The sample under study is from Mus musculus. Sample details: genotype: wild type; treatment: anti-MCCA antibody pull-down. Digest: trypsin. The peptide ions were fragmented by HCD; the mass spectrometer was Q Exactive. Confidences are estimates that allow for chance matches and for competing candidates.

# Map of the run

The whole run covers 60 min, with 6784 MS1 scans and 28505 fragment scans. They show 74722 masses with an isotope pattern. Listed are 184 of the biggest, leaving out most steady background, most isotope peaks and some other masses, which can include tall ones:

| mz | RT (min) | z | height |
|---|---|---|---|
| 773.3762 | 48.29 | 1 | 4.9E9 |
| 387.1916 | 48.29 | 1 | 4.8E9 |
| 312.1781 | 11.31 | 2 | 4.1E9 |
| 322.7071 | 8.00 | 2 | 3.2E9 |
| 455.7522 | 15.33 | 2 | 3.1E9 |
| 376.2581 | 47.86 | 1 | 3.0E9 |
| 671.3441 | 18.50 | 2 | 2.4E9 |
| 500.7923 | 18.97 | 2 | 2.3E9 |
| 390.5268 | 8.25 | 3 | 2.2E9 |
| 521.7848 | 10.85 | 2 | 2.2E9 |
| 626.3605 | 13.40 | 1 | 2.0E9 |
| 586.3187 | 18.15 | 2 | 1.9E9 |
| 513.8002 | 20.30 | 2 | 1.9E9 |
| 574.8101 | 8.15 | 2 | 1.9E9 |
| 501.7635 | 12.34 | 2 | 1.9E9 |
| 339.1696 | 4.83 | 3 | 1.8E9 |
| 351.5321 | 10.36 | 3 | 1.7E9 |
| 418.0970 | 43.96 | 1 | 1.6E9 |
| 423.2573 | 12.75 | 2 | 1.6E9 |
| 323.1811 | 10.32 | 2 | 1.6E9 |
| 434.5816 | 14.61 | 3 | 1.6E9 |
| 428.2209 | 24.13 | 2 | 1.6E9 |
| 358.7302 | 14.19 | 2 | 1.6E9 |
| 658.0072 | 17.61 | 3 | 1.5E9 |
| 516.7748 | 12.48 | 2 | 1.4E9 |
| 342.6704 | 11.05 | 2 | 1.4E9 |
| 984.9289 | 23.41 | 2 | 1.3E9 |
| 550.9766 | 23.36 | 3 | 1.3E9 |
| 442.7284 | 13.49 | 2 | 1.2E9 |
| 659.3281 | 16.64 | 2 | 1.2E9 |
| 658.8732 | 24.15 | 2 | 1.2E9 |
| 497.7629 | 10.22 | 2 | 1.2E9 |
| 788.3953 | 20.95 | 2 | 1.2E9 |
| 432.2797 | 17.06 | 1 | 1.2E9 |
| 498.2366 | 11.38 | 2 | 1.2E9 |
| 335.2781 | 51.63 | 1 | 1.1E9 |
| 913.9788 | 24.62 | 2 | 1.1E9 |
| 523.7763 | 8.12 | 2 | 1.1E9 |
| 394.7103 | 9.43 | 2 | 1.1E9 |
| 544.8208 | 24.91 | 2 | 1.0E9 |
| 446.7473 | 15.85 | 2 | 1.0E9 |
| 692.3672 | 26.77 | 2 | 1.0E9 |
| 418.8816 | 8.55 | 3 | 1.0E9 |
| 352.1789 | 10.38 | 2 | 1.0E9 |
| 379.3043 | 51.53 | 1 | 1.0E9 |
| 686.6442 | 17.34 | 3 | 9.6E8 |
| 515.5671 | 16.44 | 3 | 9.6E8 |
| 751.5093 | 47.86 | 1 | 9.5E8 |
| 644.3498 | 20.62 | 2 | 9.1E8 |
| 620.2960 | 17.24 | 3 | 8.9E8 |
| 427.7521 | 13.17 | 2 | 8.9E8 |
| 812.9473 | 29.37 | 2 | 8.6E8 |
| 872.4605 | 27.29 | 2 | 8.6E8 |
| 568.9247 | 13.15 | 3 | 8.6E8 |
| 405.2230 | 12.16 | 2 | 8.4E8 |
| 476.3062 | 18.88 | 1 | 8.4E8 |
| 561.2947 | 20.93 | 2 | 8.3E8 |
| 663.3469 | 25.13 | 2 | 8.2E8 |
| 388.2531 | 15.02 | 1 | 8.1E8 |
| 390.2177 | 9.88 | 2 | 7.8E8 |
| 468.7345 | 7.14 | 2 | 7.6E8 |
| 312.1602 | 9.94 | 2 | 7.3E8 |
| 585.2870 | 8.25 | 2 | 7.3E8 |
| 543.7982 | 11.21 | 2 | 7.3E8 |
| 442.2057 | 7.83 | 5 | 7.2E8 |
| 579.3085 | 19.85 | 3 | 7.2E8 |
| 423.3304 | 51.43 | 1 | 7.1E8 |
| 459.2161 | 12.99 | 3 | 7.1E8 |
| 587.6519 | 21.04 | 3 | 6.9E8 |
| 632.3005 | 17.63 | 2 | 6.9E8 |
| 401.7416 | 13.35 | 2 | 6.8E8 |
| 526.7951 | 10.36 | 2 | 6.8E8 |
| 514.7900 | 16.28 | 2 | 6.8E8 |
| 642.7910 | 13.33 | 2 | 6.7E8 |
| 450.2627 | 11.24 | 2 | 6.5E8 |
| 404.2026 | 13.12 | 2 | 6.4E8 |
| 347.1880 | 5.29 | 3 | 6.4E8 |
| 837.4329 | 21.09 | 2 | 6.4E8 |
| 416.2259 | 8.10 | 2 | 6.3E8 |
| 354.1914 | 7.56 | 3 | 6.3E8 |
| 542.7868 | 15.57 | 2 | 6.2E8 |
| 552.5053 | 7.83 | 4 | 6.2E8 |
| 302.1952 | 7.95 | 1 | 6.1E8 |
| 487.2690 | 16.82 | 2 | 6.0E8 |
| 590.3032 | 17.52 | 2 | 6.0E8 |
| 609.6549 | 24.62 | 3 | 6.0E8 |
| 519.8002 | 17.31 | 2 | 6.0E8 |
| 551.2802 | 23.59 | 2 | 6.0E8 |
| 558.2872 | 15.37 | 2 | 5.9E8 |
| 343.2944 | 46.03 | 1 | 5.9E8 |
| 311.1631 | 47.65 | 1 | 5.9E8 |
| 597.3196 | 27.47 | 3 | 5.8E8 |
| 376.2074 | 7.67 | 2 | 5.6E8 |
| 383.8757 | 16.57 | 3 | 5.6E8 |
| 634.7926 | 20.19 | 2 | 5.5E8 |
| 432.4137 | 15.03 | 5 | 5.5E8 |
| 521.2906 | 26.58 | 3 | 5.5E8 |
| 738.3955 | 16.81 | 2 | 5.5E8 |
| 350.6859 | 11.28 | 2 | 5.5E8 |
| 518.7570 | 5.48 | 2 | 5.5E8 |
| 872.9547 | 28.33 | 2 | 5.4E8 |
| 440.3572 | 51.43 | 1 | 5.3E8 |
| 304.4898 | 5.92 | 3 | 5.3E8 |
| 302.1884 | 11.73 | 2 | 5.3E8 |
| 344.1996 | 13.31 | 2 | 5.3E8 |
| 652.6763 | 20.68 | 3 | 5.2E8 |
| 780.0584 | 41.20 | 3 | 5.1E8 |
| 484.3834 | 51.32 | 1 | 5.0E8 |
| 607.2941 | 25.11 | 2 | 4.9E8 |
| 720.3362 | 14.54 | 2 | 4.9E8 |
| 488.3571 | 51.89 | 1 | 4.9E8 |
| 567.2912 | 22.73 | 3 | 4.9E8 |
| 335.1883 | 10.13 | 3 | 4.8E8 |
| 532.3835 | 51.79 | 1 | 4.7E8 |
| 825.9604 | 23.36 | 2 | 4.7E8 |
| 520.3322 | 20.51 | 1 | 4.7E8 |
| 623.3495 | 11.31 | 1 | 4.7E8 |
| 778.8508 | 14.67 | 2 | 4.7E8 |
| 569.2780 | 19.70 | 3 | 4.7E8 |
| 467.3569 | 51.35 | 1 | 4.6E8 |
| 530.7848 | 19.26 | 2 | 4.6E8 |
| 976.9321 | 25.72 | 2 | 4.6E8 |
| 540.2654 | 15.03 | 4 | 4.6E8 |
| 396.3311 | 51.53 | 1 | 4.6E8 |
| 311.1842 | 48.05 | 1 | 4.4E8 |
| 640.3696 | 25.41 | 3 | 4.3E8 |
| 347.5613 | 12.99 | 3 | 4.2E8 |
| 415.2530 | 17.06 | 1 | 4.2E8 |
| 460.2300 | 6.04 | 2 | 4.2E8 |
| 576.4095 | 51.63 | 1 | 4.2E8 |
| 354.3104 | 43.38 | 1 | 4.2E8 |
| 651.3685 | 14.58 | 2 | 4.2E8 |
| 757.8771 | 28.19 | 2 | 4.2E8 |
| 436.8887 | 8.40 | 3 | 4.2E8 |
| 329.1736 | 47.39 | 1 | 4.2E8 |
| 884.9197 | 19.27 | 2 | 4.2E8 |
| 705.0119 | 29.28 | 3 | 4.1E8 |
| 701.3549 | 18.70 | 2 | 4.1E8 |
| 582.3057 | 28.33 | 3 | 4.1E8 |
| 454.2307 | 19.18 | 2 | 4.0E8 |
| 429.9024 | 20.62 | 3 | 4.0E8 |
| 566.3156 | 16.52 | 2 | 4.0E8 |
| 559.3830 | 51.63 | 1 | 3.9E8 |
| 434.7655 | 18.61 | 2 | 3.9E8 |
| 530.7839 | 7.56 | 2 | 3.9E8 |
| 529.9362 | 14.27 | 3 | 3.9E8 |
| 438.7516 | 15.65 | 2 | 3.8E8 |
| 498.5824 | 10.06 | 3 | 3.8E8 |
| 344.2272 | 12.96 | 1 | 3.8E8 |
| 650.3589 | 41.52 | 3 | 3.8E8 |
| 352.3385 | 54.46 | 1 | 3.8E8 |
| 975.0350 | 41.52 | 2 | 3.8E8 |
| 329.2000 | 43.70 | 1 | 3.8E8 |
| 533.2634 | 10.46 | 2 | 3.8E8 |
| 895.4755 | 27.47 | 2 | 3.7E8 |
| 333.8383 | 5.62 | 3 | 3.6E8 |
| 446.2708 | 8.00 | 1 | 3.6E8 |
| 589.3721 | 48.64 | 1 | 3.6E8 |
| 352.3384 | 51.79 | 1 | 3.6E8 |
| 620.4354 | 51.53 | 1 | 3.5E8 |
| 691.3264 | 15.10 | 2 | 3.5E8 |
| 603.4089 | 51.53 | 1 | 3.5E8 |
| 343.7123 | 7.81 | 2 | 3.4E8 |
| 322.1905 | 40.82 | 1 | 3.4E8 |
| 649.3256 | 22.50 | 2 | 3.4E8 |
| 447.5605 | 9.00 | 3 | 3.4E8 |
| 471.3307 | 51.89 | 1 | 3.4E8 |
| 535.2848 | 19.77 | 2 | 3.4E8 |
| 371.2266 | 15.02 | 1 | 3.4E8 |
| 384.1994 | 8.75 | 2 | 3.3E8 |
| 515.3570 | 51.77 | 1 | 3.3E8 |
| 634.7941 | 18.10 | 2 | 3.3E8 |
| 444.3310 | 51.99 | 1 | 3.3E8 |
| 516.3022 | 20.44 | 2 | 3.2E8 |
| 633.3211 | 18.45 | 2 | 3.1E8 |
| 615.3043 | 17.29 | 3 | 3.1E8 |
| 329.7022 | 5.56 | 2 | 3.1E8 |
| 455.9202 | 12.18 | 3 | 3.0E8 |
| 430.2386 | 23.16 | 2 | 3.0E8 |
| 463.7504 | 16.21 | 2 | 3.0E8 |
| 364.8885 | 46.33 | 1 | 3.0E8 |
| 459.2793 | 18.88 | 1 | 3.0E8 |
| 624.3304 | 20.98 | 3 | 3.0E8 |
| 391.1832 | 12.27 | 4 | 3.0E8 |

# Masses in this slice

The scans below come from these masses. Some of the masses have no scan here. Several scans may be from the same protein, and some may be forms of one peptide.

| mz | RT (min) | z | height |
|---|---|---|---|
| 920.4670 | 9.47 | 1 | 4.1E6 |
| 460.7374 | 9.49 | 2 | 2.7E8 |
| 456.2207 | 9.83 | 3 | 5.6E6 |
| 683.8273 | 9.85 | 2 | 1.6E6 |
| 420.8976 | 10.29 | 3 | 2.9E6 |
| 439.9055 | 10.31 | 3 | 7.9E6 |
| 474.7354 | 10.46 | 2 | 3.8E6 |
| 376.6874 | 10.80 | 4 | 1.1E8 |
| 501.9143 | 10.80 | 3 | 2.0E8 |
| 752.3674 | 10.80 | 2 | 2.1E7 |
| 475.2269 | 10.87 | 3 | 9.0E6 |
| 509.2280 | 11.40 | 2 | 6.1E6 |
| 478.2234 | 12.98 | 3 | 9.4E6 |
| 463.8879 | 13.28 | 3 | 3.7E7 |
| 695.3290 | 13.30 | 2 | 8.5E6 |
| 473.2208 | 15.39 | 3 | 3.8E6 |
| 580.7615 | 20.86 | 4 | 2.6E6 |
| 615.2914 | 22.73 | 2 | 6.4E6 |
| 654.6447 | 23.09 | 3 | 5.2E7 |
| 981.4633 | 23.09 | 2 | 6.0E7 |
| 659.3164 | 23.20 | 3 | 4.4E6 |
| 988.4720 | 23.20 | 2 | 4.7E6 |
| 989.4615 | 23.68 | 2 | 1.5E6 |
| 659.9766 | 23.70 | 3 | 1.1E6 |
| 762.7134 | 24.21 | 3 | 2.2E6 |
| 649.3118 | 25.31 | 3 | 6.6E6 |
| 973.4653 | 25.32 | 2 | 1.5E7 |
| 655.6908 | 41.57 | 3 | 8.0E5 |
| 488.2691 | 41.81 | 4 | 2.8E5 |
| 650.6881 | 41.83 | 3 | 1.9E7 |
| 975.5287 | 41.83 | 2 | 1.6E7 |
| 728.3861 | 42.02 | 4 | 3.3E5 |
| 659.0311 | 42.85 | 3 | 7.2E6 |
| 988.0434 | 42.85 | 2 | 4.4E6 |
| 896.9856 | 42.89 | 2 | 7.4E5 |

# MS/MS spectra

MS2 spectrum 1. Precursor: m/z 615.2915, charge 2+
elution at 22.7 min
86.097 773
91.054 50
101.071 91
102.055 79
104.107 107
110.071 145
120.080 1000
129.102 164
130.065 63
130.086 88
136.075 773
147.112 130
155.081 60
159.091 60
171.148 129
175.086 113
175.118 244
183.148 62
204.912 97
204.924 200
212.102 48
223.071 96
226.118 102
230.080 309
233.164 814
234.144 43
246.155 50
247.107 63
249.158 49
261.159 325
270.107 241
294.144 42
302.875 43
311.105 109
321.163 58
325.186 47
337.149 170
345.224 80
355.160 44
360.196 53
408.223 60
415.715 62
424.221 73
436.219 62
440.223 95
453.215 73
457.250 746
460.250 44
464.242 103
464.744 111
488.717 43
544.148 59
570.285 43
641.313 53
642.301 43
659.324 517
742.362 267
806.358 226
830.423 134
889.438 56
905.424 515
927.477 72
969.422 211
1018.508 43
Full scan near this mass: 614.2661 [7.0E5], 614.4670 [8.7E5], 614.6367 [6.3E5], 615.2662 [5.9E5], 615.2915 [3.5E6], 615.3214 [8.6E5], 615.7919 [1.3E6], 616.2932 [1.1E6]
Fragment matches: y1 (175.12), y2 (246.16), y3 (360.20), y4 (457.25), y5 (659.32), y6 (806.36), y7 (969.42), b2 (261.16), b3 (424.22), y4-17 (440.22), y5-17 (642.30), y6-64 (742.36), y7-64 (905.42), y8-64 (1018.51), a2 (233.16), internal PN (212.10), internal YM(ox) (311.11), imm L/I (86.10), imm F (120.08), imm Y (136.08), imm W (159.09)
Leading candidate: FLYM(ox)W(ox)PNAR (confidence 75%); else something else (confidence 25%)
Source protein: Methylcrotonoyl-CoA carboxylase beta chain, mitochondrial (Mccc2, Q3ULD5), if the peptide is right

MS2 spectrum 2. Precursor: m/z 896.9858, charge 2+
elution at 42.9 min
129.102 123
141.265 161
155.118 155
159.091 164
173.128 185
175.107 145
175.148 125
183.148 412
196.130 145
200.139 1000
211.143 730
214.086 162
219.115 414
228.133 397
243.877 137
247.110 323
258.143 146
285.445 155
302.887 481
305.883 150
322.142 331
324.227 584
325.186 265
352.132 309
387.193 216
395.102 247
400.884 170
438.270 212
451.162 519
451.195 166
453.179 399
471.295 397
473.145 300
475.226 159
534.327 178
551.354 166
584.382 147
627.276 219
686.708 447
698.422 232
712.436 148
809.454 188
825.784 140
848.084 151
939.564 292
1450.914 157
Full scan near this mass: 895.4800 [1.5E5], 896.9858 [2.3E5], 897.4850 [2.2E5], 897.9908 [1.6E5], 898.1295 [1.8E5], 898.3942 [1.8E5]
Fragment matches: y2 (175.11), y3 (322.14), y6 (627.28), b2 (228.13), b3 (325.19), b4 (438.27), b5 (551.35), b6 (698.42), b8 (939.56), y3-64 (258.14), b5-17 (534.33), a2 (200.14), internal IPL (324.23), internal GFM(ox) (352.13), internal TGFM(ox) (453.18), internal PLLF (471.30), internal PLLFL (584.38), internal PLLFLQ (712.44)
Leading candidate: NIPLLFLQNITGFM(ox)VG (confidence 99%)
Source protein: Methylcrotonoyl-CoA carboxylase beta chain, mitochondrial (Mccc2, Q3ULD5)

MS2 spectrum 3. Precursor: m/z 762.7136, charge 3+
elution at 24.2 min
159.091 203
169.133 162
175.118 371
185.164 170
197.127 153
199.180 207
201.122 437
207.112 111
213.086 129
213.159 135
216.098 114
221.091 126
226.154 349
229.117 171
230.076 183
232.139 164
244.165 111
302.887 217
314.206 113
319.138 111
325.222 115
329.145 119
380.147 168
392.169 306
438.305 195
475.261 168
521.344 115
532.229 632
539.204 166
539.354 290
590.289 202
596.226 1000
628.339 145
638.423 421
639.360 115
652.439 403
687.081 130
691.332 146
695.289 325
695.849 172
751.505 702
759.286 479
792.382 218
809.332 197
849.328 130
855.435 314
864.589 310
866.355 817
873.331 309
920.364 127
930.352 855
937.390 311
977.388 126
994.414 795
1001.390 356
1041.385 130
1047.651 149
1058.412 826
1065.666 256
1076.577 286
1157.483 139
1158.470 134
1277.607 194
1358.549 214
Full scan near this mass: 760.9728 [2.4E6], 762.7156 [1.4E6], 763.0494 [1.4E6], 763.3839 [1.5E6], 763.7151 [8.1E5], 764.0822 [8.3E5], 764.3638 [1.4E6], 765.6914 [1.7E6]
Fragment matches: y1 (175.12), y2 (232.14), y3 (392.17), y4 (539.20), y5 (596.23), y6 (759.29), y6^2 (380.15), y7 (873.33), y8 (930.35), y9 (1001.39), y10 (1058.41), b2 (197.13), b3 (325.22), b4 (438.31), b5 (539.35), b6 (638.42), b7 (751.51), b8 (864.59), b11 (1065.67), y5-64 (532.23), y6-64 (695.29), y7-64 (809.33), y8-64 (866.36), y9-64 (937.39), y10-64 (994.41), y10-17 (1041.39), y11-64 (1157.48), y14-64 (1358.55), b5-18 (521.34), b11-18 (1047.65), a2 (169.13), internal VI-28 (185.16), internal TV (201.12), internal VI (213.16), internal YG (221.09), internal PK (226.15), internal ITV (314.21), internal PKITVI (652.44)
Leading candidate: VPKITVIIGGSYGAGNYGM(ox)C(cam)GR (confidence 99%)
Source protein: Methylcrotonoyl-CoA carboxylase beta chain, mitochondrial (Mccc2, Q3ULD5)

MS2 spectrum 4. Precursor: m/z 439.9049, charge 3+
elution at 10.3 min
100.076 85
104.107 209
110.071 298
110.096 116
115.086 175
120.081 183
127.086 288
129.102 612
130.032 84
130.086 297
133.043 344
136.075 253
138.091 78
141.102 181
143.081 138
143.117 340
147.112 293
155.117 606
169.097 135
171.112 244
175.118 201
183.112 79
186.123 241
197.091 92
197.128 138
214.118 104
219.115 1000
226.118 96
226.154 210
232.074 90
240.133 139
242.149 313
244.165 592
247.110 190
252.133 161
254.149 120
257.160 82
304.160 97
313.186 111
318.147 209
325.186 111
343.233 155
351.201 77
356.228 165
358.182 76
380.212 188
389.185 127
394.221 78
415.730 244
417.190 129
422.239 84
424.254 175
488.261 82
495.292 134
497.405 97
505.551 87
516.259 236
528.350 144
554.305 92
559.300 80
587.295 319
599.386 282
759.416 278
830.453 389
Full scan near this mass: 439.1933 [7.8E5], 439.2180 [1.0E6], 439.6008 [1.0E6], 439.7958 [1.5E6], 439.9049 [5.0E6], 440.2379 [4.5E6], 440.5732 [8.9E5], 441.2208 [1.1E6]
Fragment matches: y1 (147.11), y2 (244.17), y3 (343.23), y4 (528.35), y5 (599.39), y6 (759.42), y6^2 (380.21), y7 (830.45), y7^2 (415.73), b2 (247.11), b3 (318.15), b4 (389.19), y1-18 (129.10), y1-17 (130.09), y2-18 (226.15), b2-64 (183.11), b3-64 (254.15), b4-64 (325.19), b5-64 (424.25), b6-64 (495.29), a2 (219.12), internal VAA (242.15), internal AAVA (313.19), internal AK(cam)V (356.23), internal C(cam)AK(cam) (417.19), internal C(cam)AK(cam)V (516.26), imm C(cam) (133.04)
Leading candidate: M(ox)VAAVAC(cam)AK(cam)VPK (confidence 90%)
Source protein: Methylcrotonoyl-CoA carboxylase beta chain, mitochondrial (Mccc2, Q3ULD5)

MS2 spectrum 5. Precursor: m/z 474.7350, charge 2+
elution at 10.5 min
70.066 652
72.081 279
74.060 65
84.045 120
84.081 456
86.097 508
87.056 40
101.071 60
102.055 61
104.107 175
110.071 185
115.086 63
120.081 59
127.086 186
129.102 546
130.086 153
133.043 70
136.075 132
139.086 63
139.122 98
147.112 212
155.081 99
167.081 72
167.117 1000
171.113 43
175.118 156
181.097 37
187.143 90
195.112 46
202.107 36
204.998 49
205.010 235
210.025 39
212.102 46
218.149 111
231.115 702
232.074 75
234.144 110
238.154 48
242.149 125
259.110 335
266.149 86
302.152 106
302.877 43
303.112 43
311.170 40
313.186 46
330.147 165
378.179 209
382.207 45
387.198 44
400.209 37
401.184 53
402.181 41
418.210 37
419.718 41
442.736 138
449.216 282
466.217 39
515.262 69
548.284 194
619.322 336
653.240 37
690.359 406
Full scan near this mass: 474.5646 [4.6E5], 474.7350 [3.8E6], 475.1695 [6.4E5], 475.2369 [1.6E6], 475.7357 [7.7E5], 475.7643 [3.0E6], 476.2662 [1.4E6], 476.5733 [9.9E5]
Fragment matches: y1 (147.11), y2 (218.15), y3 (378.18), y4 (449.22), y5 (548.28), y6 (619.32), y7 (690.36), b2 (259.11), b3 (330.15), b4 (401.18), y1-18 (129.10), y1-17 (130.09), a2 (231.12), a3 (302.15), p-17^2 (466.22), internal VAA (242.15), internal AC(cam)A (303.11), internal AAVA (313.19), internal AVAC(cam) (402.18), imm V (72.08), imm K-17 (84.08), imm C(cam) (133.04)
Leading candidate: (fo)-MVAAVAC(cam)AK (confidence 80%); else something else (confidence 20%)
Source protein: Methylcrotonoyl-CoA carboxylase beta chain, mitochondrial (Mccc2, Q3ULD5), if the peptide is right

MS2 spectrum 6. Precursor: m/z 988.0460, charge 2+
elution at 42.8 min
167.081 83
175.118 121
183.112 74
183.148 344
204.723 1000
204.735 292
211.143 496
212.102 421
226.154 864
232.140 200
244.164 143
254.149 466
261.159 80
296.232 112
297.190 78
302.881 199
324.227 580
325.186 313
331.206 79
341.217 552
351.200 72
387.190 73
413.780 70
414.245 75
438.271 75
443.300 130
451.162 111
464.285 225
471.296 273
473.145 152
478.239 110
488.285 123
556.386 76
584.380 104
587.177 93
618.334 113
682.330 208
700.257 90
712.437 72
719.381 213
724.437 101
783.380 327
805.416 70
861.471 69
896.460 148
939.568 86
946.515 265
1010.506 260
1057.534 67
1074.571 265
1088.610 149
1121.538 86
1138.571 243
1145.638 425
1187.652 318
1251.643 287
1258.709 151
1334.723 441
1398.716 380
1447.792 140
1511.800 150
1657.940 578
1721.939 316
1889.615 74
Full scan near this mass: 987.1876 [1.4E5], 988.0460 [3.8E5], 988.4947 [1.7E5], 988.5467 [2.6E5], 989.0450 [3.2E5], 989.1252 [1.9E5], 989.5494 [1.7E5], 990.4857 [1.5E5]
Fragment matches: y1 (175.12), y2 (232.14), y3 (331.21), y4 (478.24), y6 (682.33), y7 (783.38), y8 (896.46), y9 (1010.51), y10 (1138.57), y11 (1251.64), y12 (1398.72), y13 (1511.80), y15 (1721.94), y15^2 (861.47), b2 (254.15), b3 (351.20), b4 (464.29), b6 (724.44), y4-64 (414.25), y6-64 (618.33), y7-64 (719.38), y10-64 (1074.57), y10-17 (1121.54), y11-64 (1187.65), y12-64 (1334.72), y13-64 (1447.79), y15-64 (1657.94), a2 (226.15), internal IPL (324.23), internal PLLF (471.30), internal PLLFL (584.38), internal PLLFLQ (712.44)
Leading candidate: (+26)-NIPLLFLQNITGFM(ox)VGR (confidence 85%); else something else (confidence 15%)
Source protein: Methylcrotonoyl-CoA carboxylase beta chain, mitochondrial (Mccc2, Q3ULD5)

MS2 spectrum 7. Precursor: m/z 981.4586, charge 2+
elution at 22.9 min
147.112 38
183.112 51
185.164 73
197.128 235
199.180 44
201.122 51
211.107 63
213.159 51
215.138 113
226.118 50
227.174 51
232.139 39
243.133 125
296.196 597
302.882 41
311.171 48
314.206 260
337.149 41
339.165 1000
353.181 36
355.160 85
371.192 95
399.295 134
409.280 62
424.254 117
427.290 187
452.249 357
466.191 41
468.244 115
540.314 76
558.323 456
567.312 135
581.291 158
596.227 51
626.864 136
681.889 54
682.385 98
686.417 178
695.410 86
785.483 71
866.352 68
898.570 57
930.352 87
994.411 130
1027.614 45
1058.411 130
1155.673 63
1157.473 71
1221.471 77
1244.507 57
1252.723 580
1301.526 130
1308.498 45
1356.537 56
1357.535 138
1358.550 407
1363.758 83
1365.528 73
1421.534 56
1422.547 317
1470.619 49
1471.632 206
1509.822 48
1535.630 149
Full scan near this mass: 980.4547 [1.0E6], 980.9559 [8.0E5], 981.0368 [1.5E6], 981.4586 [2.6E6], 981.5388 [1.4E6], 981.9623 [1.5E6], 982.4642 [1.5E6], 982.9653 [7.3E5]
Relative to scan 3, this peptide measures about 324.22 Da lighter. Shared peaks include that scan's y2, y5, y8 and y10. Shifted by that mass: that scan's b5 to 215.14 (b2 here), b6 to 314.21 (b3 here), b7 to 427.29 (b4 here).
Fragment matches: y2 (232.14), y5 (596.23), y8 (930.35), y10 (1058.41), y11 (1221.47), y12 (1308.50), y13 (1365.53), y14 (1422.55), y15 (1535.63), b2 (215.14), b3 (314.21), b4 (427.29), y8-64 (866.35), y10-64 (994.41), y11-64 (1157.47), y12-64 (1244.51), y13-64 (1301.53), y14-64 (1358.55), y15-64 (1471.63), b2-18 (197.13), b3-18 (296.20), b4-18 (409.28), a4 (399.30)
Leading candidate: ITVIIGGSYGAGNYGM(ox)C(cam)GR (confidence 99%)
Source protein: Methylcrotonoyl-CoA carboxylase beta chain, mitochondrial (Mccc2, Q3ULD5)

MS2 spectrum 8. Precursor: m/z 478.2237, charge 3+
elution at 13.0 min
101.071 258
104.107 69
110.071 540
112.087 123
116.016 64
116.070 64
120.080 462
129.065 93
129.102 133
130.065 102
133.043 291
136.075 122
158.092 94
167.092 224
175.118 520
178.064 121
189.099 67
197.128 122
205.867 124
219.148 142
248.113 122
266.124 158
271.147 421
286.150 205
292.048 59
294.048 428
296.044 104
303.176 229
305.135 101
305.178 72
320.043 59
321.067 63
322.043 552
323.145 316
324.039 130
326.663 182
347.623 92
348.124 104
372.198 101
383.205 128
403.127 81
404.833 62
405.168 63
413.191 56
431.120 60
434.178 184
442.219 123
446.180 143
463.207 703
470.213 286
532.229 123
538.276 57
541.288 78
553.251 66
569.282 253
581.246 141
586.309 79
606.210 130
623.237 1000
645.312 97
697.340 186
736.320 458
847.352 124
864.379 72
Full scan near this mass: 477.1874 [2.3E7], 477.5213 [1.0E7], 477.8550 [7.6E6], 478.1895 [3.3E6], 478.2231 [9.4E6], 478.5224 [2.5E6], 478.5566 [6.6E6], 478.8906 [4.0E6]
Fragment matches: y1 (175.12), y2 (303.18), y3 (463.21), y4 (623.24), y5 (736.32), y6 (864.38), b2 (129.07), b3 (323.15), b4 (470.21), b5 (569.28), b6 (697.34), y1-17 (158.09), y2-17 (286.15), y3-17 (446.18), y4-17 (606.21), y6-17 (847.35), b3-18 (305.14), a2 (101.07), a4 (442.22), a5 (541.29), internal AH(cam) (266.12), internal C(cam)C(cam) (321.07), internal AH(cam)F (413.19), imm H (110.07), imm R-17 (112.09), imm F (120.08), imm C(cam) (133.04)
Leading candidate: GAH(cam)FVQLC(cam)C(cam)QR (confidence 70%); else something else (confidence 30%)
Source protein: Methylcrotonoyl-CoA carboxylase beta chain, mitochondrial (Mccc2, Q3ULD5), if the peptide is right

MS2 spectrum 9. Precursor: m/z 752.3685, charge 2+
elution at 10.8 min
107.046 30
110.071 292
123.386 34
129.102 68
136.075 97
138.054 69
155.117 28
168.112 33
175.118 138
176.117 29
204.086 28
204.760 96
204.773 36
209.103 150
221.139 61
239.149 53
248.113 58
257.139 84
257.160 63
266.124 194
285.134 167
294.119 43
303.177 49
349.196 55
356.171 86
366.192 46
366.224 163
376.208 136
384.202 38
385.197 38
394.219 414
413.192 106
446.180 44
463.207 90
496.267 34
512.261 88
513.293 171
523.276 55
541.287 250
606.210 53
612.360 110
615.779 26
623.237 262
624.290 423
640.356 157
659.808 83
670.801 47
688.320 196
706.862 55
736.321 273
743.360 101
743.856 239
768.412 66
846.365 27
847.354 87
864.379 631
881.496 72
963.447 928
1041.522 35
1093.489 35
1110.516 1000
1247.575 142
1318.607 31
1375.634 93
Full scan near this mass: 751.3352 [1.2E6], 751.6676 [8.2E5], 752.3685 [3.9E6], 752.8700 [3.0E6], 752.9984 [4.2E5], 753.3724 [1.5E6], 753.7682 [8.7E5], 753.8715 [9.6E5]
Fragment matches: y1 (175.12), y2 (303.18), y3 (463.21), y4 (623.24), y5 (736.32), y6 (864.38), y7 (963.45), y8 (1110.52), y9 (1247.58), y9^2 (624.29), y10 (1318.61), y10^2 (659.81), y11 (1375.63), y11^2 (688.32), b3 (257.16), b4 (394.22), b5 (541.29), b6 (640.36), b7 (768.41), b8 (881.50), b9 (1041.52), y3-17 (446.18), y4-17 (606.21), y6-17 (847.35), y8-17 (1093.49), y9-17^2 (615.78), b2-18 (168.11), b3-18 (239.15), b4-18 (376.21), b5-18 (523.28), b9-18^2 (512.26), a4 (366.22), a5 (513.29), a6 (612.36), p-18^2 (743.36), p-17^2 (743.86), internal AH (209.10), internal HF-28 (257.14), internal GAH (266.12), internal HF (285.13), internal AHF (356.17), internal HFV (384.20), internal GAHF (413.19), imm H (110.07)
Leading candidate: KGAHFVQLC(cam)C(cam)QR (confidence 99%)
Source protein: Methylcrotonoyl-CoA carboxylase beta chain, mitochondrial (Mccc2, Q3ULD5)

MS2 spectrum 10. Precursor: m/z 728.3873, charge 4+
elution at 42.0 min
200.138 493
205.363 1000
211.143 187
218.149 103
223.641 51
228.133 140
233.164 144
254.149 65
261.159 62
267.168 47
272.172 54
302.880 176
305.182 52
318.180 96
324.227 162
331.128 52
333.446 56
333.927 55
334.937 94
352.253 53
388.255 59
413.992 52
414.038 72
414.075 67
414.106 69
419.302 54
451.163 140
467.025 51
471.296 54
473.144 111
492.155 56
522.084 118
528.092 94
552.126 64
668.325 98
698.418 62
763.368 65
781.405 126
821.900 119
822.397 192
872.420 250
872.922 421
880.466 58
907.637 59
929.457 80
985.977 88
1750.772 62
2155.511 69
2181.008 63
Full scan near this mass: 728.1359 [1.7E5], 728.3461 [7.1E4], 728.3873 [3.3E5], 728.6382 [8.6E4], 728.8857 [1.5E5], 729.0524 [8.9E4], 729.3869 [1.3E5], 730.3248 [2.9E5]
Fragment matches: y2 (218.15), y4 (388.26), y15^2 (821.90), y16^2 (872.42), y18^2 (985.98), b2 (228.13), b6 (698.42), a2 (200.14), internal IPL (324.23), internal PLLF (471.30), y15^2 13C (822.40), y16^2 13C (872.92)
Leading candidate: NIPLLFLQNITGFMVGRDYEAEGIAK isolated at M+1 (confidence 90%)
Source protein: Methylcrotonoyl-CoA carboxylase beta chain, mitochondrial (Mccc2, Q3ULD5)

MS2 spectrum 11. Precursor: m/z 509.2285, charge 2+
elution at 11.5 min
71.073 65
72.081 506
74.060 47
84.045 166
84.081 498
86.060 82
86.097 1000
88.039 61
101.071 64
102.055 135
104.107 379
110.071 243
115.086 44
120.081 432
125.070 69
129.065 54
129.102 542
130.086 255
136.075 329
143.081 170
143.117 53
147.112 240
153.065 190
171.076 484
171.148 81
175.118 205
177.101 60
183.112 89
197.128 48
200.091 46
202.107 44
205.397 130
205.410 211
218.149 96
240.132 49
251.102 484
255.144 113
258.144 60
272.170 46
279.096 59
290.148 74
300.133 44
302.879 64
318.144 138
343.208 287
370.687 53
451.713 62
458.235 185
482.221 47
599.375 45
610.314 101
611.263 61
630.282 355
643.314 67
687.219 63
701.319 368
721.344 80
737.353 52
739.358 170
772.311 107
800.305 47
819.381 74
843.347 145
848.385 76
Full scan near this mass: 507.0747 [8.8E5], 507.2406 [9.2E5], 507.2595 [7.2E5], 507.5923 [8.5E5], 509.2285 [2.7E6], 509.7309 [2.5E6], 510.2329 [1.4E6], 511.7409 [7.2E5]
Fragment matches: y1 (147.11), y2 (218.15), y6 (610.31), y7 (739.36), y8^2 (451.71), b2 (279.10), b6 (687.22), b7 (800.31), y1-18 (129.10), y1-17 (130.09), y7-18 (721.34), a1 (88.04), a2 (251.10), a7 (772.31), imm E-18 (84.05), imm K-17 (84.08), imm L/I (86.10), imm E (102.06), imm Y (136.08)
Leading candidate: DYEAEGIAK and a sodium ion in place of a proton (+21.982 Da), position not fixed by the fragments (confidence 75%); else something else (confidence 25%)
Source protein: Methylcrotonoyl-CoA carboxylase beta chain, mitochondrial (Mccc2, Q3ULD5), if the peptide is right

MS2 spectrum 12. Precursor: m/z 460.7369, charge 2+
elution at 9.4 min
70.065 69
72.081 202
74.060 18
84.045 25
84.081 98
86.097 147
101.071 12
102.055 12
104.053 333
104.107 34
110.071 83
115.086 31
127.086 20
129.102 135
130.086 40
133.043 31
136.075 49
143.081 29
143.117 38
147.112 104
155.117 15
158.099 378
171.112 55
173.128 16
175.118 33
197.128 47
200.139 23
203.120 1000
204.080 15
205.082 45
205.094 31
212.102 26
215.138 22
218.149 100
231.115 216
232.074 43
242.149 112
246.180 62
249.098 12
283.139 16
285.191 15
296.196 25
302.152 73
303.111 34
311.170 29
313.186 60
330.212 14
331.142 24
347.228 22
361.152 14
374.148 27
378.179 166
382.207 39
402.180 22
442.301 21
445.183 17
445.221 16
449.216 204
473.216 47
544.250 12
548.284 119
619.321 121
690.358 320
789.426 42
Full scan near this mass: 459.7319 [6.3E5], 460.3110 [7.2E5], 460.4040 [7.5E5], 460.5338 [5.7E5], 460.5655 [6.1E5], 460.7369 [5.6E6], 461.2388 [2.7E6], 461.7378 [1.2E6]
Fragment matches: y1 (147.11), y2 (218.15), y3 (378.18), y4 (449.22), y5 (548.28), y6 (619.32), y7 (690.36), y8 (789.43), b2 (231.12), b3 (302.15), y1-18 (129.10), y1-17 (130.09), y2-18 (200.14), y3-17 (361.15), a2 (203.12), internal AA-28 (115.09), internal AA (143.08), internal VA-28 (143.12), internal VA (171.11), internal AC(cam)-28 (204.08), internal AC(cam) (232.07), internal VAA (242.15), internal AC(cam)A (303.11), internal AAVA (313.19), internal VAC(cam) (331.14), internal AVAC(cam) (402.18), imm V (72.08), imm K-17 (84.08), imm M (104.05), imm C(cam) (133.04)
Leading candidate: MVAAVAC(cam)AK (confidence 99%)
Source protein: Methylcrotonoyl-CoA carboxylase beta chain, mitochondrial (Mccc2, Q3ULD5)

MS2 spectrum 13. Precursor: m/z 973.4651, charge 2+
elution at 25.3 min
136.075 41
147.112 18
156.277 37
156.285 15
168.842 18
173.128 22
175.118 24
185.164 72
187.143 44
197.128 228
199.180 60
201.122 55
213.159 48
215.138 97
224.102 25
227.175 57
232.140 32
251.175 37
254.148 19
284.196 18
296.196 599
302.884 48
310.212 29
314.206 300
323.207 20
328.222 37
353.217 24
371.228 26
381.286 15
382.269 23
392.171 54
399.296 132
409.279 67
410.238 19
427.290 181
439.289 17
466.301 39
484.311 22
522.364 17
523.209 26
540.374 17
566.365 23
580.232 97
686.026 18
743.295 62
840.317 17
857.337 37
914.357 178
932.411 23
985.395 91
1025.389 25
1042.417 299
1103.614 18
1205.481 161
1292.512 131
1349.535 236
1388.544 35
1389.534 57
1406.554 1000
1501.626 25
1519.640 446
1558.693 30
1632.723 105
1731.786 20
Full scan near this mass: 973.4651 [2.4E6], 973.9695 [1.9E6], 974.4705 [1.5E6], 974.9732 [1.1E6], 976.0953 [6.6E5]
Compared with scan 7, this peptide measures about 15.99 Da lighter. Shared peaks include scan 7's b2, b3, b4 and y2. Moved by the same mass: scan 7's y5 to 580.23, y8 to 914.36, y10 to 1042.42, y11 to 1205.48, y12 to 1292.51.
Fragment matches: y1 (175.12), y2 (232.14), y3 (392.17), y4 (523.21), y5 (580.23), y6 (743.30), y7 (857.34), y8 (914.36), y9 (985.40), y10 (1042.42), y11 (1205.48), y12 (1292.51), y13 (1349.54), y14 (1406.55), y15 (1519.64), y16 (1632.72), y17 (1731.79), b2 (215.14), b3 (314.21), b4 (427.29), b5 (540.37), y7-17 (840.32), y10-17 (1025.39), y14-18 (1388.54), y14-17 (1389.53), y15-18 (1501.63), b2-18 (197.13), b3-18 (296.20), b4-18 (409.28), b5-18 (522.36), a2 (187.14), a4 (399.30), internal TV-28 (173.13), internal VI-28 (185.16), internal II-28 (199.18), internal TV (201.12), internal VI (213.16), internal II (227.18), internal IIG (284.20), imm Y (136.08)
Leading candidate: ITVIIGGSYGAGNYGMC(cam)GR (confidence 99%)
Source protein: Methylcrotonoyl-CoA carboxylase beta chain, mitochondrial (Mccc2, Q3ULD5)

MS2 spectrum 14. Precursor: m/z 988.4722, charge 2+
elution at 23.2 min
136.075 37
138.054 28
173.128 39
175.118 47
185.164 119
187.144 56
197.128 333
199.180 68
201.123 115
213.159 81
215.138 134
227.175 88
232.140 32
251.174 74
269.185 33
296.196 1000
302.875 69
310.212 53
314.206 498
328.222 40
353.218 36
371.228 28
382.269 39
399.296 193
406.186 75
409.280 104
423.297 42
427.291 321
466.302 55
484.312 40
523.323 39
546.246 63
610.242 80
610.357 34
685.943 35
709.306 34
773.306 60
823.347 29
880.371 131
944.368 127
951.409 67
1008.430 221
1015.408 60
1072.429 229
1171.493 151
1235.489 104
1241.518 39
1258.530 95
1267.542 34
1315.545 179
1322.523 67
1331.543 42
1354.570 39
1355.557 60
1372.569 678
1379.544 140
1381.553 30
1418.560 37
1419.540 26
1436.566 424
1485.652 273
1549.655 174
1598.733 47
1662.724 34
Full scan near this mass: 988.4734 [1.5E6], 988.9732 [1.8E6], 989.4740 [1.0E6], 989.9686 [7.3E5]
Against scan 7, the neutral mass is about 14.03 Da heavier. Recurring here: that scan's b2, b3, b4 and y2. Moved by the same mass: that scan's y5 to 610.24, y8 to 944.37, y10 to 1072.43, y11 to 1235.49, y12 to 1322.52.
Fragment matches: y1 (175.12), y2 (232.14), y3 (406.19), y5 (610.24), y6 (773.31), y8 (944.37), y9 (1015.41), y10 (1072.43), y11 (1235.49), y12 (1322.52), y13 (1379.54), y14 (1436.57), y15 (1549.66), y16 (1662.72), b2 (215.14), b3 (314.21), b4 (427.29), y5-64 (546.25), y6-64 (709.31), y7-64 (823.35), y8-64 (880.37), y9-64 (951.41), y10-64 (1008.43), y11-64 (1171.49), y12-64 (1258.53), y13-64 (1315.55), y14-64 (1372.57), y14-18 (1418.56), y14-17 (1419.54), y15-64 (1485.65), y16-64 (1598.73), b2-18 (197.13), b3-18 (296.20), b4-18 (409.28), a2 (187.14), a4 (399.30), internal TV-28 (173.13), internal VI-28 (185.16), internal II-28 (199.18), internal TV (201.12), internal VI (213.16), internal II (227.18), imm Y (136.08)
Leading candidate: ITVIIGGSYGAGNYGM(ox)C(pam)GR (confidence 90%)
Source protein: Methylcrotonoyl-CoA carboxylase beta chain, mitochondrial (Mccc2, Q3ULD5)

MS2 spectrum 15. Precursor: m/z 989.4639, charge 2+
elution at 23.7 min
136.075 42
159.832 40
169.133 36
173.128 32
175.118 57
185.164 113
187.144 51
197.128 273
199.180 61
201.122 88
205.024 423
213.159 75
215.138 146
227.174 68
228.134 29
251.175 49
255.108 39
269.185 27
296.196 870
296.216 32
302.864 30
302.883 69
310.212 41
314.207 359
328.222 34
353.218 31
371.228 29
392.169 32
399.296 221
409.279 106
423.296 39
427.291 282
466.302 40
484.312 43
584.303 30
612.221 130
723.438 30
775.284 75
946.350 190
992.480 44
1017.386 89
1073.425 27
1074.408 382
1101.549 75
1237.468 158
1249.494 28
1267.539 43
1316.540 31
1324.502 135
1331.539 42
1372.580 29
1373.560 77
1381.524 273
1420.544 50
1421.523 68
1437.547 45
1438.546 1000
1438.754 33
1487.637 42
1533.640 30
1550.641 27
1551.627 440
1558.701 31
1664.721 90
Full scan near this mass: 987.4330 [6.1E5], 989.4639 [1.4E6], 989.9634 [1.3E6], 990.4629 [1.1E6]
Against scan 13, the neutral mass is about 32.00 Da heavier. Shared peaks include that scan's b2, b3, b4, y1 and y3. Shifted by that mass: scan 13's y5 to 612.22, y6 to 775.28, y8 to 946.35, y9 to 1017.39, y10 to 1074.41.
Fragment matches: y1 (175.12), y3 (392.17), y5 (612.22), y6 (775.28), y8 (946.35), y9 (1017.39), y10 (1074.41), y11 (1237.47), y12 (1324.50), y13 (1381.52), y14 (1438.55), y15 (1551.63), y16 (1664.72), b2 (215.14), b3 (314.21), b4 (427.29), y14-18 (1420.54), y14-17 (1421.52), b2-18 (197.13), b3-18 (296.20), b4-18 (409.28), b8-18 (723.44), a2 (187.14), a4 (399.30), internal TV-28 (173.13), internal VI-28 (185.16), internal II-28 (199.18), internal TV (201.12), internal VI (213.16), internal II (227.17), internal IGG (228.13), imm Y (136.08)
Leading candidate: ITVIIGGSYGAGNYGM(diox)C(cam)GR (confidence 90%)
Source protein: Methylcrotonoyl-CoA carboxylase beta chain, mitochondrial (Mccc2, Q3ULD5)

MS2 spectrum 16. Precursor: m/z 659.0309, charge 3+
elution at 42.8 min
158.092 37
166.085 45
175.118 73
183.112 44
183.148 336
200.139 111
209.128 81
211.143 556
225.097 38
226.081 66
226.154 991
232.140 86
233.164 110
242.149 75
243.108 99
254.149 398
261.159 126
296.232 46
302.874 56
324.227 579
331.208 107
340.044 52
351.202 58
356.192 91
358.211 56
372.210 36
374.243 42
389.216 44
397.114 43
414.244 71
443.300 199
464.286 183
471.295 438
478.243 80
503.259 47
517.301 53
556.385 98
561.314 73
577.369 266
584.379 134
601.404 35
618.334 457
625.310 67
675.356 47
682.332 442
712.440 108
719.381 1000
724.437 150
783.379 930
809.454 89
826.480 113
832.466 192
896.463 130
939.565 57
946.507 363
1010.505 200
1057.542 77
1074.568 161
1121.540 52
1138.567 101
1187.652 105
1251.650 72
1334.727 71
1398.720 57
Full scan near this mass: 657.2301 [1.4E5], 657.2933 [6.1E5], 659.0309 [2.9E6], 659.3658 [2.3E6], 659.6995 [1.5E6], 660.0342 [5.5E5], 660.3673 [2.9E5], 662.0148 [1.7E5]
Same neutral mass as scan 6, in a different charge state and at about the same time. The peaks in common include scan 6's y4, y6, y7, y8, y9, y10, y11 and y12.
Fragment matches: y1 (175.12), y2 (232.14), y3 (331.21), y4 (478.24), y5 (625.31), y6 (682.33), y7 (783.38), y8 (896.46), y9 (1010.51), y10 (1138.57), y11 (1251.65), y12 (1398.72), b2 (254.15), b3 (351.20), b4 (464.29), b5 (577.37), b6 (724.44), y1-17 (158.09), y4-64 (414.24), y5-64 (561.31), y6-64 (618.33), y7-64 (719.38), y8-64 (832.47), y9-64 (946.51), y10-64 (1074.57), y10-17 (1121.54), y11-64 (1187.65), a2 (226.15), internal IP-28 (183.15), internal IP (211.14), internal LF-28 (233.16), internal LQ (242.15), internal QN (243.11), internal LF (261.16), internal IPL (324.23), internal LQN (356.19), internal LLF (374.24), internal FLQ (389.22), internal PLLF (471.30), internal FLQN (503.26), internal PLLFL (584.38), internal PLLFLQ (712.44)
Leading candidate: (+26)-NIPLLFLQNITGFM(ox)VGR (confidence 85%); else something else (confidence 15%)
Source protein: Methylcrotonoyl-CoA carboxylase beta chain, mitochondrial (Mccc2, Q3ULD5)

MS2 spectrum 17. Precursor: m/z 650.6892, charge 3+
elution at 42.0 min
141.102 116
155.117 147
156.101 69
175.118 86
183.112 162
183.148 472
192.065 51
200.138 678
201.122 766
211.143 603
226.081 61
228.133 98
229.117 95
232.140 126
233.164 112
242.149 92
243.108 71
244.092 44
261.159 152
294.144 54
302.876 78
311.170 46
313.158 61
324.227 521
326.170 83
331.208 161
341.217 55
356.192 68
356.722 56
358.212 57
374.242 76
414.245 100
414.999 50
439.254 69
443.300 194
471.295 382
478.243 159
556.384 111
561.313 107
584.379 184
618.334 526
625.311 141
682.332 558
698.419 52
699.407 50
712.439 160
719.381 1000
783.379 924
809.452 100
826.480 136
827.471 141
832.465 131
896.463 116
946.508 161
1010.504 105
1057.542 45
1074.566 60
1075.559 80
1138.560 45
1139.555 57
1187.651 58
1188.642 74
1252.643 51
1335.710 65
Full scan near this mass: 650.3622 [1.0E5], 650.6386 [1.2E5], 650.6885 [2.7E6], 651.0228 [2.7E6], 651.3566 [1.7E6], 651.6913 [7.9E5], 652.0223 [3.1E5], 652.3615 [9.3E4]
Relative to scan 16, the neutral mass is about 25.03 Da lighter. Recurring here: scan 16's y3, y4, y5, y6, y7, y8, y9 and y10. Shifted by that mass: scan 16's b2 to 229.12, b3 to 326.17, b4 to 439.25, b6 to 699.41.
Fragment matches: y1 (175.12), y2 (232.14), y3 (331.21), y4 (478.24), y5 (625.31), y5^2 (313.16), y6 (682.33), y7 (783.38), y8 (896.46), y9 (1010.50), y10 (1138.56), b2 (229.12), b3 (326.17), b4 (439.25), b6 (699.41), y4-64 (414.25), y5-64 (561.31), y6-64 (618.33), y7-64 (719.38), y8-64 (832.47), y9-64 (946.51), y10-64 (1074.57), y11-64 (1187.65), a2 (201.12), internal IPL (324.23), internal LQN (356.19), internal LLF (374.24), internal PLLF (471.30), internal PLLFL (584.38), internal PLLFLQ (712.44), y10 13C (1139.56)
Leading candidate: N(deam)IPLLFLQNITGFM(ox)VGR (confidence 95%)
Source protein: Methylcrotonoyl-CoA carboxylase beta chain, mitochondrial (Mccc2, Q3ULD5)

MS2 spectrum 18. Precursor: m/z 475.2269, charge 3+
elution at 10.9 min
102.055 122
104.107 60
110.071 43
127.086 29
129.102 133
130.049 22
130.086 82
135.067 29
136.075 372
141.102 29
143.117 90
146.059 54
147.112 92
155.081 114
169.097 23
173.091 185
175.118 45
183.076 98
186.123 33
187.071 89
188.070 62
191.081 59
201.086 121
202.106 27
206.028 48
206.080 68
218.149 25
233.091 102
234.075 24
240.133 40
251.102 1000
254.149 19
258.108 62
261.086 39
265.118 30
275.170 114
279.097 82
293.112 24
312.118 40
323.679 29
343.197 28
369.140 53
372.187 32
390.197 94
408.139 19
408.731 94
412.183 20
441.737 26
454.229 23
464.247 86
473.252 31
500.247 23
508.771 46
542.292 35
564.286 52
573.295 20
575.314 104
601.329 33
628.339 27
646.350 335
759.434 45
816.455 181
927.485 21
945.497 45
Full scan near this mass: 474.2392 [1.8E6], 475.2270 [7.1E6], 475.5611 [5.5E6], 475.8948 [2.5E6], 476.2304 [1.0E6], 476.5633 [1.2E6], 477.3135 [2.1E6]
Fragment matches: y1 (147.11), y2 (218.15), y3 (275.17), y4 (390.20), y5 (575.31), y6 (646.35), y6^2 (323.68), y7 (759.43), y8 (816.46), y8^2 (408.73), y9 (945.50), y9^2 (473.25), y10^2 (508.77), y11^2 (573.30), b2 (279.10), b3 (408.14), y1-18 (129.10), y1-17 (130.09), y4-18 (372.19), y6-18 (628.34), y9-18 (927.49), y9-18^2 (464.25), y11-18^2 (564.29), b2-18 (261.09), a2 (251.10), internal EA-28 (173.09), internal EA-18 (183.08), internal EG (187.07), internal EA (201.09), internal AEG (258.11), internal YE-28 (265.12), internal YE (293.11), imm E (102.06), imm Y (136.08)
Leading candidate: DYEAEGIAK(cam)DGAK (confidence 75%); else something else (confidence 25%)
Source protein: Methylcrotonoyl-CoA carboxylase beta chain, mitochondrial (Mccc2, Q3ULD5), if the peptide is right

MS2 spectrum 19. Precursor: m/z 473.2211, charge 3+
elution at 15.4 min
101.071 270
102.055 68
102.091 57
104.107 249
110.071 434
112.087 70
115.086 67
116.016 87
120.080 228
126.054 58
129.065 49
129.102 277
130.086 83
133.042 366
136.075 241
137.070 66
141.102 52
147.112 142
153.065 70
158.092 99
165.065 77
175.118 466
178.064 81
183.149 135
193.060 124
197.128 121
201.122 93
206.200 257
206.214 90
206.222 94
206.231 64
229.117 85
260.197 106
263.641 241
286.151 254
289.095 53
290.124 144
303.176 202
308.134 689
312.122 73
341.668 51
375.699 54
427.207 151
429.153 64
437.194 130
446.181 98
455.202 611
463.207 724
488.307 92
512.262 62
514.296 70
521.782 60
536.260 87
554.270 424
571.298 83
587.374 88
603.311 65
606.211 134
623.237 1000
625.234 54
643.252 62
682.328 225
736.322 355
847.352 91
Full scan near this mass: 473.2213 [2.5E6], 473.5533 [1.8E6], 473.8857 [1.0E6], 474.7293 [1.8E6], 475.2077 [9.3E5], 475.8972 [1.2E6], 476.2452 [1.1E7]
Compared with scan 9, the neutral mass is about 86.08 Da lighter. Recurring here: that scan's y1, y2, y3, y4 and y5. Shifted by that mass: that scan's b4 to 308.13 (b3 here), b5 to 455.20 (b4 here), b6 to 554.27 (b5 here), b7 to 682.33 (b6 here).
Fragment matches: y1 (175.12), y2 (303.18), y3 (463.21), y4 (623.24), y4^2 (312.12), y5 (736.32), b3 (308.13), b4 (455.20), b5 (554.27), b6 (682.33), b6^2 (341.67), y1-17 (158.09), y2-17 (286.15), y3-17 (446.18), y4-17 (606.21), y6-17 (847.35), b2-18 (153.07), b3-18 (290.12), b4-18 (437.19), b5-18 (536.26), a4 (427.21), internal C(cam)Q (289.10), internal HFVQ (512.26), imm Q (101.07), imm H (110.07), imm R-17 (112.09), imm F (120.08), imm C(cam) (133.04)
Leading candidate: (ac)-GAHFVQLC(cam)C(cam)QR (confidence 85%); else something else (confidence 15%)
Source protein: Methylcrotonoyl-CoA carboxylase beta chain, mitochondrial (Mccc2, Q3ULD5)

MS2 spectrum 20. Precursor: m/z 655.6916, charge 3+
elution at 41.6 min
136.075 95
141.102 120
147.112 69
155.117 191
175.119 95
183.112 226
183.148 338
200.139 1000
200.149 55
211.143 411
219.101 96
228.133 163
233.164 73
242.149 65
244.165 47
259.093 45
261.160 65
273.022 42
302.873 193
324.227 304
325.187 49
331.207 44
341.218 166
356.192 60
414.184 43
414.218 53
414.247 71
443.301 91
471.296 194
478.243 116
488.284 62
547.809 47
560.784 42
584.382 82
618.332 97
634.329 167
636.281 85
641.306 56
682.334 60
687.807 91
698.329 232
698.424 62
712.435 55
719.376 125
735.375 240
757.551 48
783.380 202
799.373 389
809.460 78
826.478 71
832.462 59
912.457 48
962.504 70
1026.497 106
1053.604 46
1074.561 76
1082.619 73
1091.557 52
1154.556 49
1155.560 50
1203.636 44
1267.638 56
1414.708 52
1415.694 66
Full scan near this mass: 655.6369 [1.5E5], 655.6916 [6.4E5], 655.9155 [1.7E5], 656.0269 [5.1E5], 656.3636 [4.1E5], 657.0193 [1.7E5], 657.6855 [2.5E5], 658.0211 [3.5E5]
Against scan 2, this peptide measures about 172.10 Da heavier. The peaks in common include that scan's b2, b3 and b6. Moved by the same mass: that scan's y6 to 799.37 (y7 here).
Fragment matches: y1 (175.12), y3 (331.21), y5 (641.31), y6 (698.33), y7 (799.37), y8 (912.46), y9 (1026.50), y10 (1154.56), y11 (1267.64), y11^2 (634.33), y12 (1414.71), b2 (228.13), b3 (325.19), b6 (698.42), b9 (1053.60), a2 (200.14), internal IPL (324.23), internal LQN (356.19), internal PLLF (471.30), internal PLLFL (584.38), internal PLLFLQ (712.44), y10 13C (1155.56)
Leading candidate: NIPLLFLQNITGFM(diox)VGR (confidence 90%)
Source protein: Methylcrotonoyl-CoA carboxylase beta chain, mitochondrial (Mccc2, Q3ULD5)

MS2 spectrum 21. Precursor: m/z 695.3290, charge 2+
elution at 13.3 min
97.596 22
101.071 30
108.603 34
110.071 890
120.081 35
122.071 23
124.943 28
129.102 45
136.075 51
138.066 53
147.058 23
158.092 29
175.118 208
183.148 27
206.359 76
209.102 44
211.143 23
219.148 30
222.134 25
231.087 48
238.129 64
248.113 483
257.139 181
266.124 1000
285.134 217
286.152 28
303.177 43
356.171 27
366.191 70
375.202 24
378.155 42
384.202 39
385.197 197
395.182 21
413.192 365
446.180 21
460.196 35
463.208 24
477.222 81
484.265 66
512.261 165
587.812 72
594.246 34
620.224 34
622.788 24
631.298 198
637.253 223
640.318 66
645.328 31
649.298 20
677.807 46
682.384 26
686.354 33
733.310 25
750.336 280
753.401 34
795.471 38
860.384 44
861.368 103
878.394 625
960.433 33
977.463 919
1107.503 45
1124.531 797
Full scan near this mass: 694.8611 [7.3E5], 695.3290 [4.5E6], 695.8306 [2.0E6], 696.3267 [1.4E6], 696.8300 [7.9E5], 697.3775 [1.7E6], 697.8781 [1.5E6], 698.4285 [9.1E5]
Fragment matches: y1 (175.12), y2 (303.18), y3 (477.22), y4 (637.25), y5 (750.34), y6 (878.39), y7 (977.46), y8 (1124.53), y9^2 (631.30), b3 (266.12), b4 (413.19), b5 (512.26), b6 (640.32), b7 (753.40), y1-17 (158.09), y2-17 (286.15), y3-17 (460.20), y4-17 (620.22), y5-17 (733.31), y6-17 (861.37), y7-17 (960.43), y8-17 (1107.50), y9-17^2 (622.79), b3-18 (248.11), b4-18 (395.18), a2 (101.07), a3 (238.13), a4 (385.20), a5 (484.27), internal AH (209.10), internal HF-28 (257.14), internal HF (285.13), internal AHF (356.17), internal FVQ (375.20), internal HFV (384.20), imm H (110.07), imm F (120.08)
Leading candidate: GAHFVQLC(cam)C(pam)QR (confidence 90%)
Source protein: Methylcrotonoyl-CoA carboxylase beta chain, mitochondrial (Mccc2, Q3ULD5)

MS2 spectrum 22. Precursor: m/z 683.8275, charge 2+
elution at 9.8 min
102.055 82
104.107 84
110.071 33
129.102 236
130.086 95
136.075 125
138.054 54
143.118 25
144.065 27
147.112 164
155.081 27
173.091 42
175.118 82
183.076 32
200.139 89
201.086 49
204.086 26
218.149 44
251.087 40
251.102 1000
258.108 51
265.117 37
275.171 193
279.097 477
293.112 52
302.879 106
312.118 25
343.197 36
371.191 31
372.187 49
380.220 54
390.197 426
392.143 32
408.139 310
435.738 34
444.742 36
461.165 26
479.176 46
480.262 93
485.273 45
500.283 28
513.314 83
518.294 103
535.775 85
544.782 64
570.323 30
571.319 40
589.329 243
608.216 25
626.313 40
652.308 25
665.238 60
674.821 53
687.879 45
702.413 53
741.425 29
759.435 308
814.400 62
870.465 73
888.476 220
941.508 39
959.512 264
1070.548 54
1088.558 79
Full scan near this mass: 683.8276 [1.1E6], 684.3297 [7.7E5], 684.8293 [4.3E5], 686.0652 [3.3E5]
Fragment matches: y1 (147.11), y2 (218.15), y3 (275.17), y4 (390.20), y5 (518.29), y6 (589.33), y7 (702.41), y8 (759.44), y8^2 (380.22), y9 (888.48), y9^2 (444.74), y10 (959.51), y10^2 (480.26), y11 (1088.56), y11^2 (544.78), y12^2 (626.31), b2 (279.10), b3 (408.14), b4 (479.18), b5 (608.22), b6 (665.24), y1-18 (129.10), y1-17 (130.09), y2-18 (200.14), y4-18 (372.19), y5-18 (500.28), y6-18 (571.32), y7-17^2 (343.20), y8-18 (741.43), y9-18 (870.47), y9-18^2 (435.74), y10-18 (941.51), y11-18 (1070.55), y11-18^2 (535.78), b4-18 (461.17), a2 (251.10), p-18^2 (674.82), internal EA-28 (173.09), internal EA-18 (183.08), internal EA (201.09), internal AEG (258.11), internal YE-28 (265.12), internal YE (293.11), internal AEGI (371.19), imm E (102.06), imm Y (136.08)
Leading candidate: DYEAEGIAKDGAK (confidence 99%)
Source protein: Methylcrotonoyl-CoA carboxylase beta chain, mitochondrial (Mccc2, Q3ULD5)

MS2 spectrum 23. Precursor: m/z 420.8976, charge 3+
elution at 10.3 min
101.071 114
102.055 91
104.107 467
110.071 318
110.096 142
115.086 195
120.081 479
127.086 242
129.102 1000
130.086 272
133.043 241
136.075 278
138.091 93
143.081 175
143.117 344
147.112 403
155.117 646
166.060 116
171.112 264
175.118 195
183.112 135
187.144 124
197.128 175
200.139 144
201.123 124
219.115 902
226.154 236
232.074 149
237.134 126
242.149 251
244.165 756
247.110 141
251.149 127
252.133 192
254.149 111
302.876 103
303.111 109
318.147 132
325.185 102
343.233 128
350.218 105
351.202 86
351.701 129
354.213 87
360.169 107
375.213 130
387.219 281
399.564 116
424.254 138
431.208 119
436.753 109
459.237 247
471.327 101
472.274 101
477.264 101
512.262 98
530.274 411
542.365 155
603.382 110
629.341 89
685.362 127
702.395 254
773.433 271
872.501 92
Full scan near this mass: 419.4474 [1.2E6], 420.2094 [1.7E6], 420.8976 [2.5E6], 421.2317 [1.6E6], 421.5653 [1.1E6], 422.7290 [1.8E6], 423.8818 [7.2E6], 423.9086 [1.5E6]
Against scan 4, this peptide measures about 57.02 Da lighter. Recurring here: that scan's b2, b3, y1, y2 and y3. Shifted by that mass, divided by the ion's charge: scan 4's y4 to 471.33, y5 to 542.37, y6 to 702.40, y6^2 to 351.70, y7 to 773.43.
Fragment matches: y1 (147.11), y2 (244.17), y3 (343.23), y4 (471.33), y5 (542.37), y6 (702.40), y6^2 (351.70), y7 (773.43), y7^2 (387.22), y8 (872.50), y8^2 (436.75), y9^2 (472.27), b2 (247.11), b3 (318.15), y1-18 (129.10), y1-17 (130.09), y2-18 (226.15), y6-17 (685.36), b2-64 (183.11), b3-64 (254.15), b4-64 (325.19), b5-64 (424.25), a2 (219.12), p-64^3 (399.56), internal VAA (242.15), internal AC(cam)A (303.11), internal C(cam)AK (360.17), internal AC(cam)AK (431.21), internal C(cam)AKV (459.24), imm C(cam) (133.04)
Leading candidate: M(ox)VAAVAC(cam)AKVPK (confidence 99%)
Source protein: Methylcrotonoyl-CoA carboxylase beta chain, mitochondrial (Mccc2, Q3ULD5)

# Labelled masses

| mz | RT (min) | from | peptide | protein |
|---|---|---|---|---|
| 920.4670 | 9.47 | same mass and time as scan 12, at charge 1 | MVAAVAC(cam)AK | Mccc2 |
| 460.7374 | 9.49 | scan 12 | MVAAVAC(cam)AK | Mccc2 |
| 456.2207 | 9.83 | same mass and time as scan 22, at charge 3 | DYEAEGIAKDGAK | Mccc2 |
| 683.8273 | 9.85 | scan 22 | DYEAEGIAKDGAK | Mccc2 |
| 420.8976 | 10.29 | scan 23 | M(ox)VAAVAC(cam)AKVPK | Mccc2 |
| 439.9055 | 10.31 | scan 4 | M(ox)VAAVAC(cam)AK(cam)VPK | Mccc2 |
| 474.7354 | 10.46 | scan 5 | (fo)-MVAAVAC(cam)AK (uncertain) | Mccc2, if the peptide is right |
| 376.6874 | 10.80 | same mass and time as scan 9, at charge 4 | KGAHFVQLC(cam)C(cam)QR | Mccc2 |
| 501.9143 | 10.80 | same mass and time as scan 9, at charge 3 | KGAHFVQLC(cam)C(cam)QR | Mccc2 |
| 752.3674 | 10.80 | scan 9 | KGAHFVQLC(cam)C(cam)QR | Mccc2 |
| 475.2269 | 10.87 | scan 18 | DYEAEGIAK(cam)DGAK (uncertain) | Mccc2, if the peptide is right |
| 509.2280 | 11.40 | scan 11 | DYEAEGIAK with a sodium ion in place of a proton (+21.982 Da) (unlocalised) (uncertain) | Mccc2, if the peptide is right |
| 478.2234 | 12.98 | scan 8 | GAH(cam)FVQLC(cam)C(cam)QR (uncertain) | Mccc2, if the peptide is right |
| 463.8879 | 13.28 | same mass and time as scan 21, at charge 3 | GAHFVQLC(cam)C(pam)QR | Mccc2 |
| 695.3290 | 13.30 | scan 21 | GAHFVQLC(cam)C(pam)QR | Mccc2 |
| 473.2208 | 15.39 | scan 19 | (ac)-GAHFVQLC(cam)C(cam)QR | Mccc2 |
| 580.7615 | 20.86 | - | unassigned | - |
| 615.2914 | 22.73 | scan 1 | FLYM(ox)W(ox)PNAR (uncertain) | Mccc2, if the peptide is right |
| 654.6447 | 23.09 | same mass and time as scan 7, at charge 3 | ITVIIGGSYGAGNYGM(ox)C(cam)GR | Mccc2 |
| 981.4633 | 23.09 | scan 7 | ITVIIGGSYGAGNYGM(ox)C(cam)GR | Mccc2 |
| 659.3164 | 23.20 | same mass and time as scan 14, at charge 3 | ITVIIGGSYGAGNYGM(ox)C(pam)GR | Mccc2 |
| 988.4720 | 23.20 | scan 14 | ITVIIGGSYGAGNYGM(ox)C(pam)GR | Mccc2 |
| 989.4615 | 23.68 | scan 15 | ITVIIGGSYGAGNYGM(diox)C(cam)GR | Mccc2 |
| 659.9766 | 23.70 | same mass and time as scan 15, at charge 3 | ITVIIGGSYGAGNYGM(diox)C(cam)GR | Mccc2 |
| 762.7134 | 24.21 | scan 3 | VPKITVIIGGSYGAGNYGM(ox)C(cam)GR | Mccc2 |
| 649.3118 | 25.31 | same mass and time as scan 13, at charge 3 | ITVIIGGSYGAGNYGMC(cam)GR | Mccc2 |
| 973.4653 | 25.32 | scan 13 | ITVIIGGSYGAGNYGMC(cam)GR | Mccc2 |
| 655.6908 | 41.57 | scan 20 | NIPLLFLQNITGFM(diox)VGR | Mccc2 |
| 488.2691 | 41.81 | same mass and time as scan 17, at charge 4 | N(deam)IPLLFLQNITGFM(ox)VGR | Mccc2 |
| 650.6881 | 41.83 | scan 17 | N(deam)IPLLFLQNITGFM(ox)VGR | Mccc2 |
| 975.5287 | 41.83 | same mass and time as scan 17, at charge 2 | N(deam)IPLLFLQNITGFM(ox)VGR | Mccc2 |
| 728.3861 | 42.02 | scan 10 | NIPLLFLQNITGFMVGRDYEAEGIAK isolated at M+1 | Mccc2 |
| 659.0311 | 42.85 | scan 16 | (+26)-NIPLLFLQNITGFM(ox)VGR | Mccc2 |
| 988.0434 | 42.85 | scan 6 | (+26)-NIPLLFLQNITGFM(ox)VGR | Mccc2 |
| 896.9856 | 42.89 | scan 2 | NIPLLFLQNITGFM(ox)VG | Mccc2 |

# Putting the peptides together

- Scans 2, 3, 4, 6, 7, 9, 10, 12, 13, 14, 15, 16, 17, 19, 20, 21, 22 and 23: 10 peptides of Methylcrotonoyl-CoA carboxylase beta chain, mitochondrial (Mccc2, Q3ULD5). These scans cover residues 383-455 of its 563 residues. Scans 1, 5, 8, 11 and 18 may belong here too.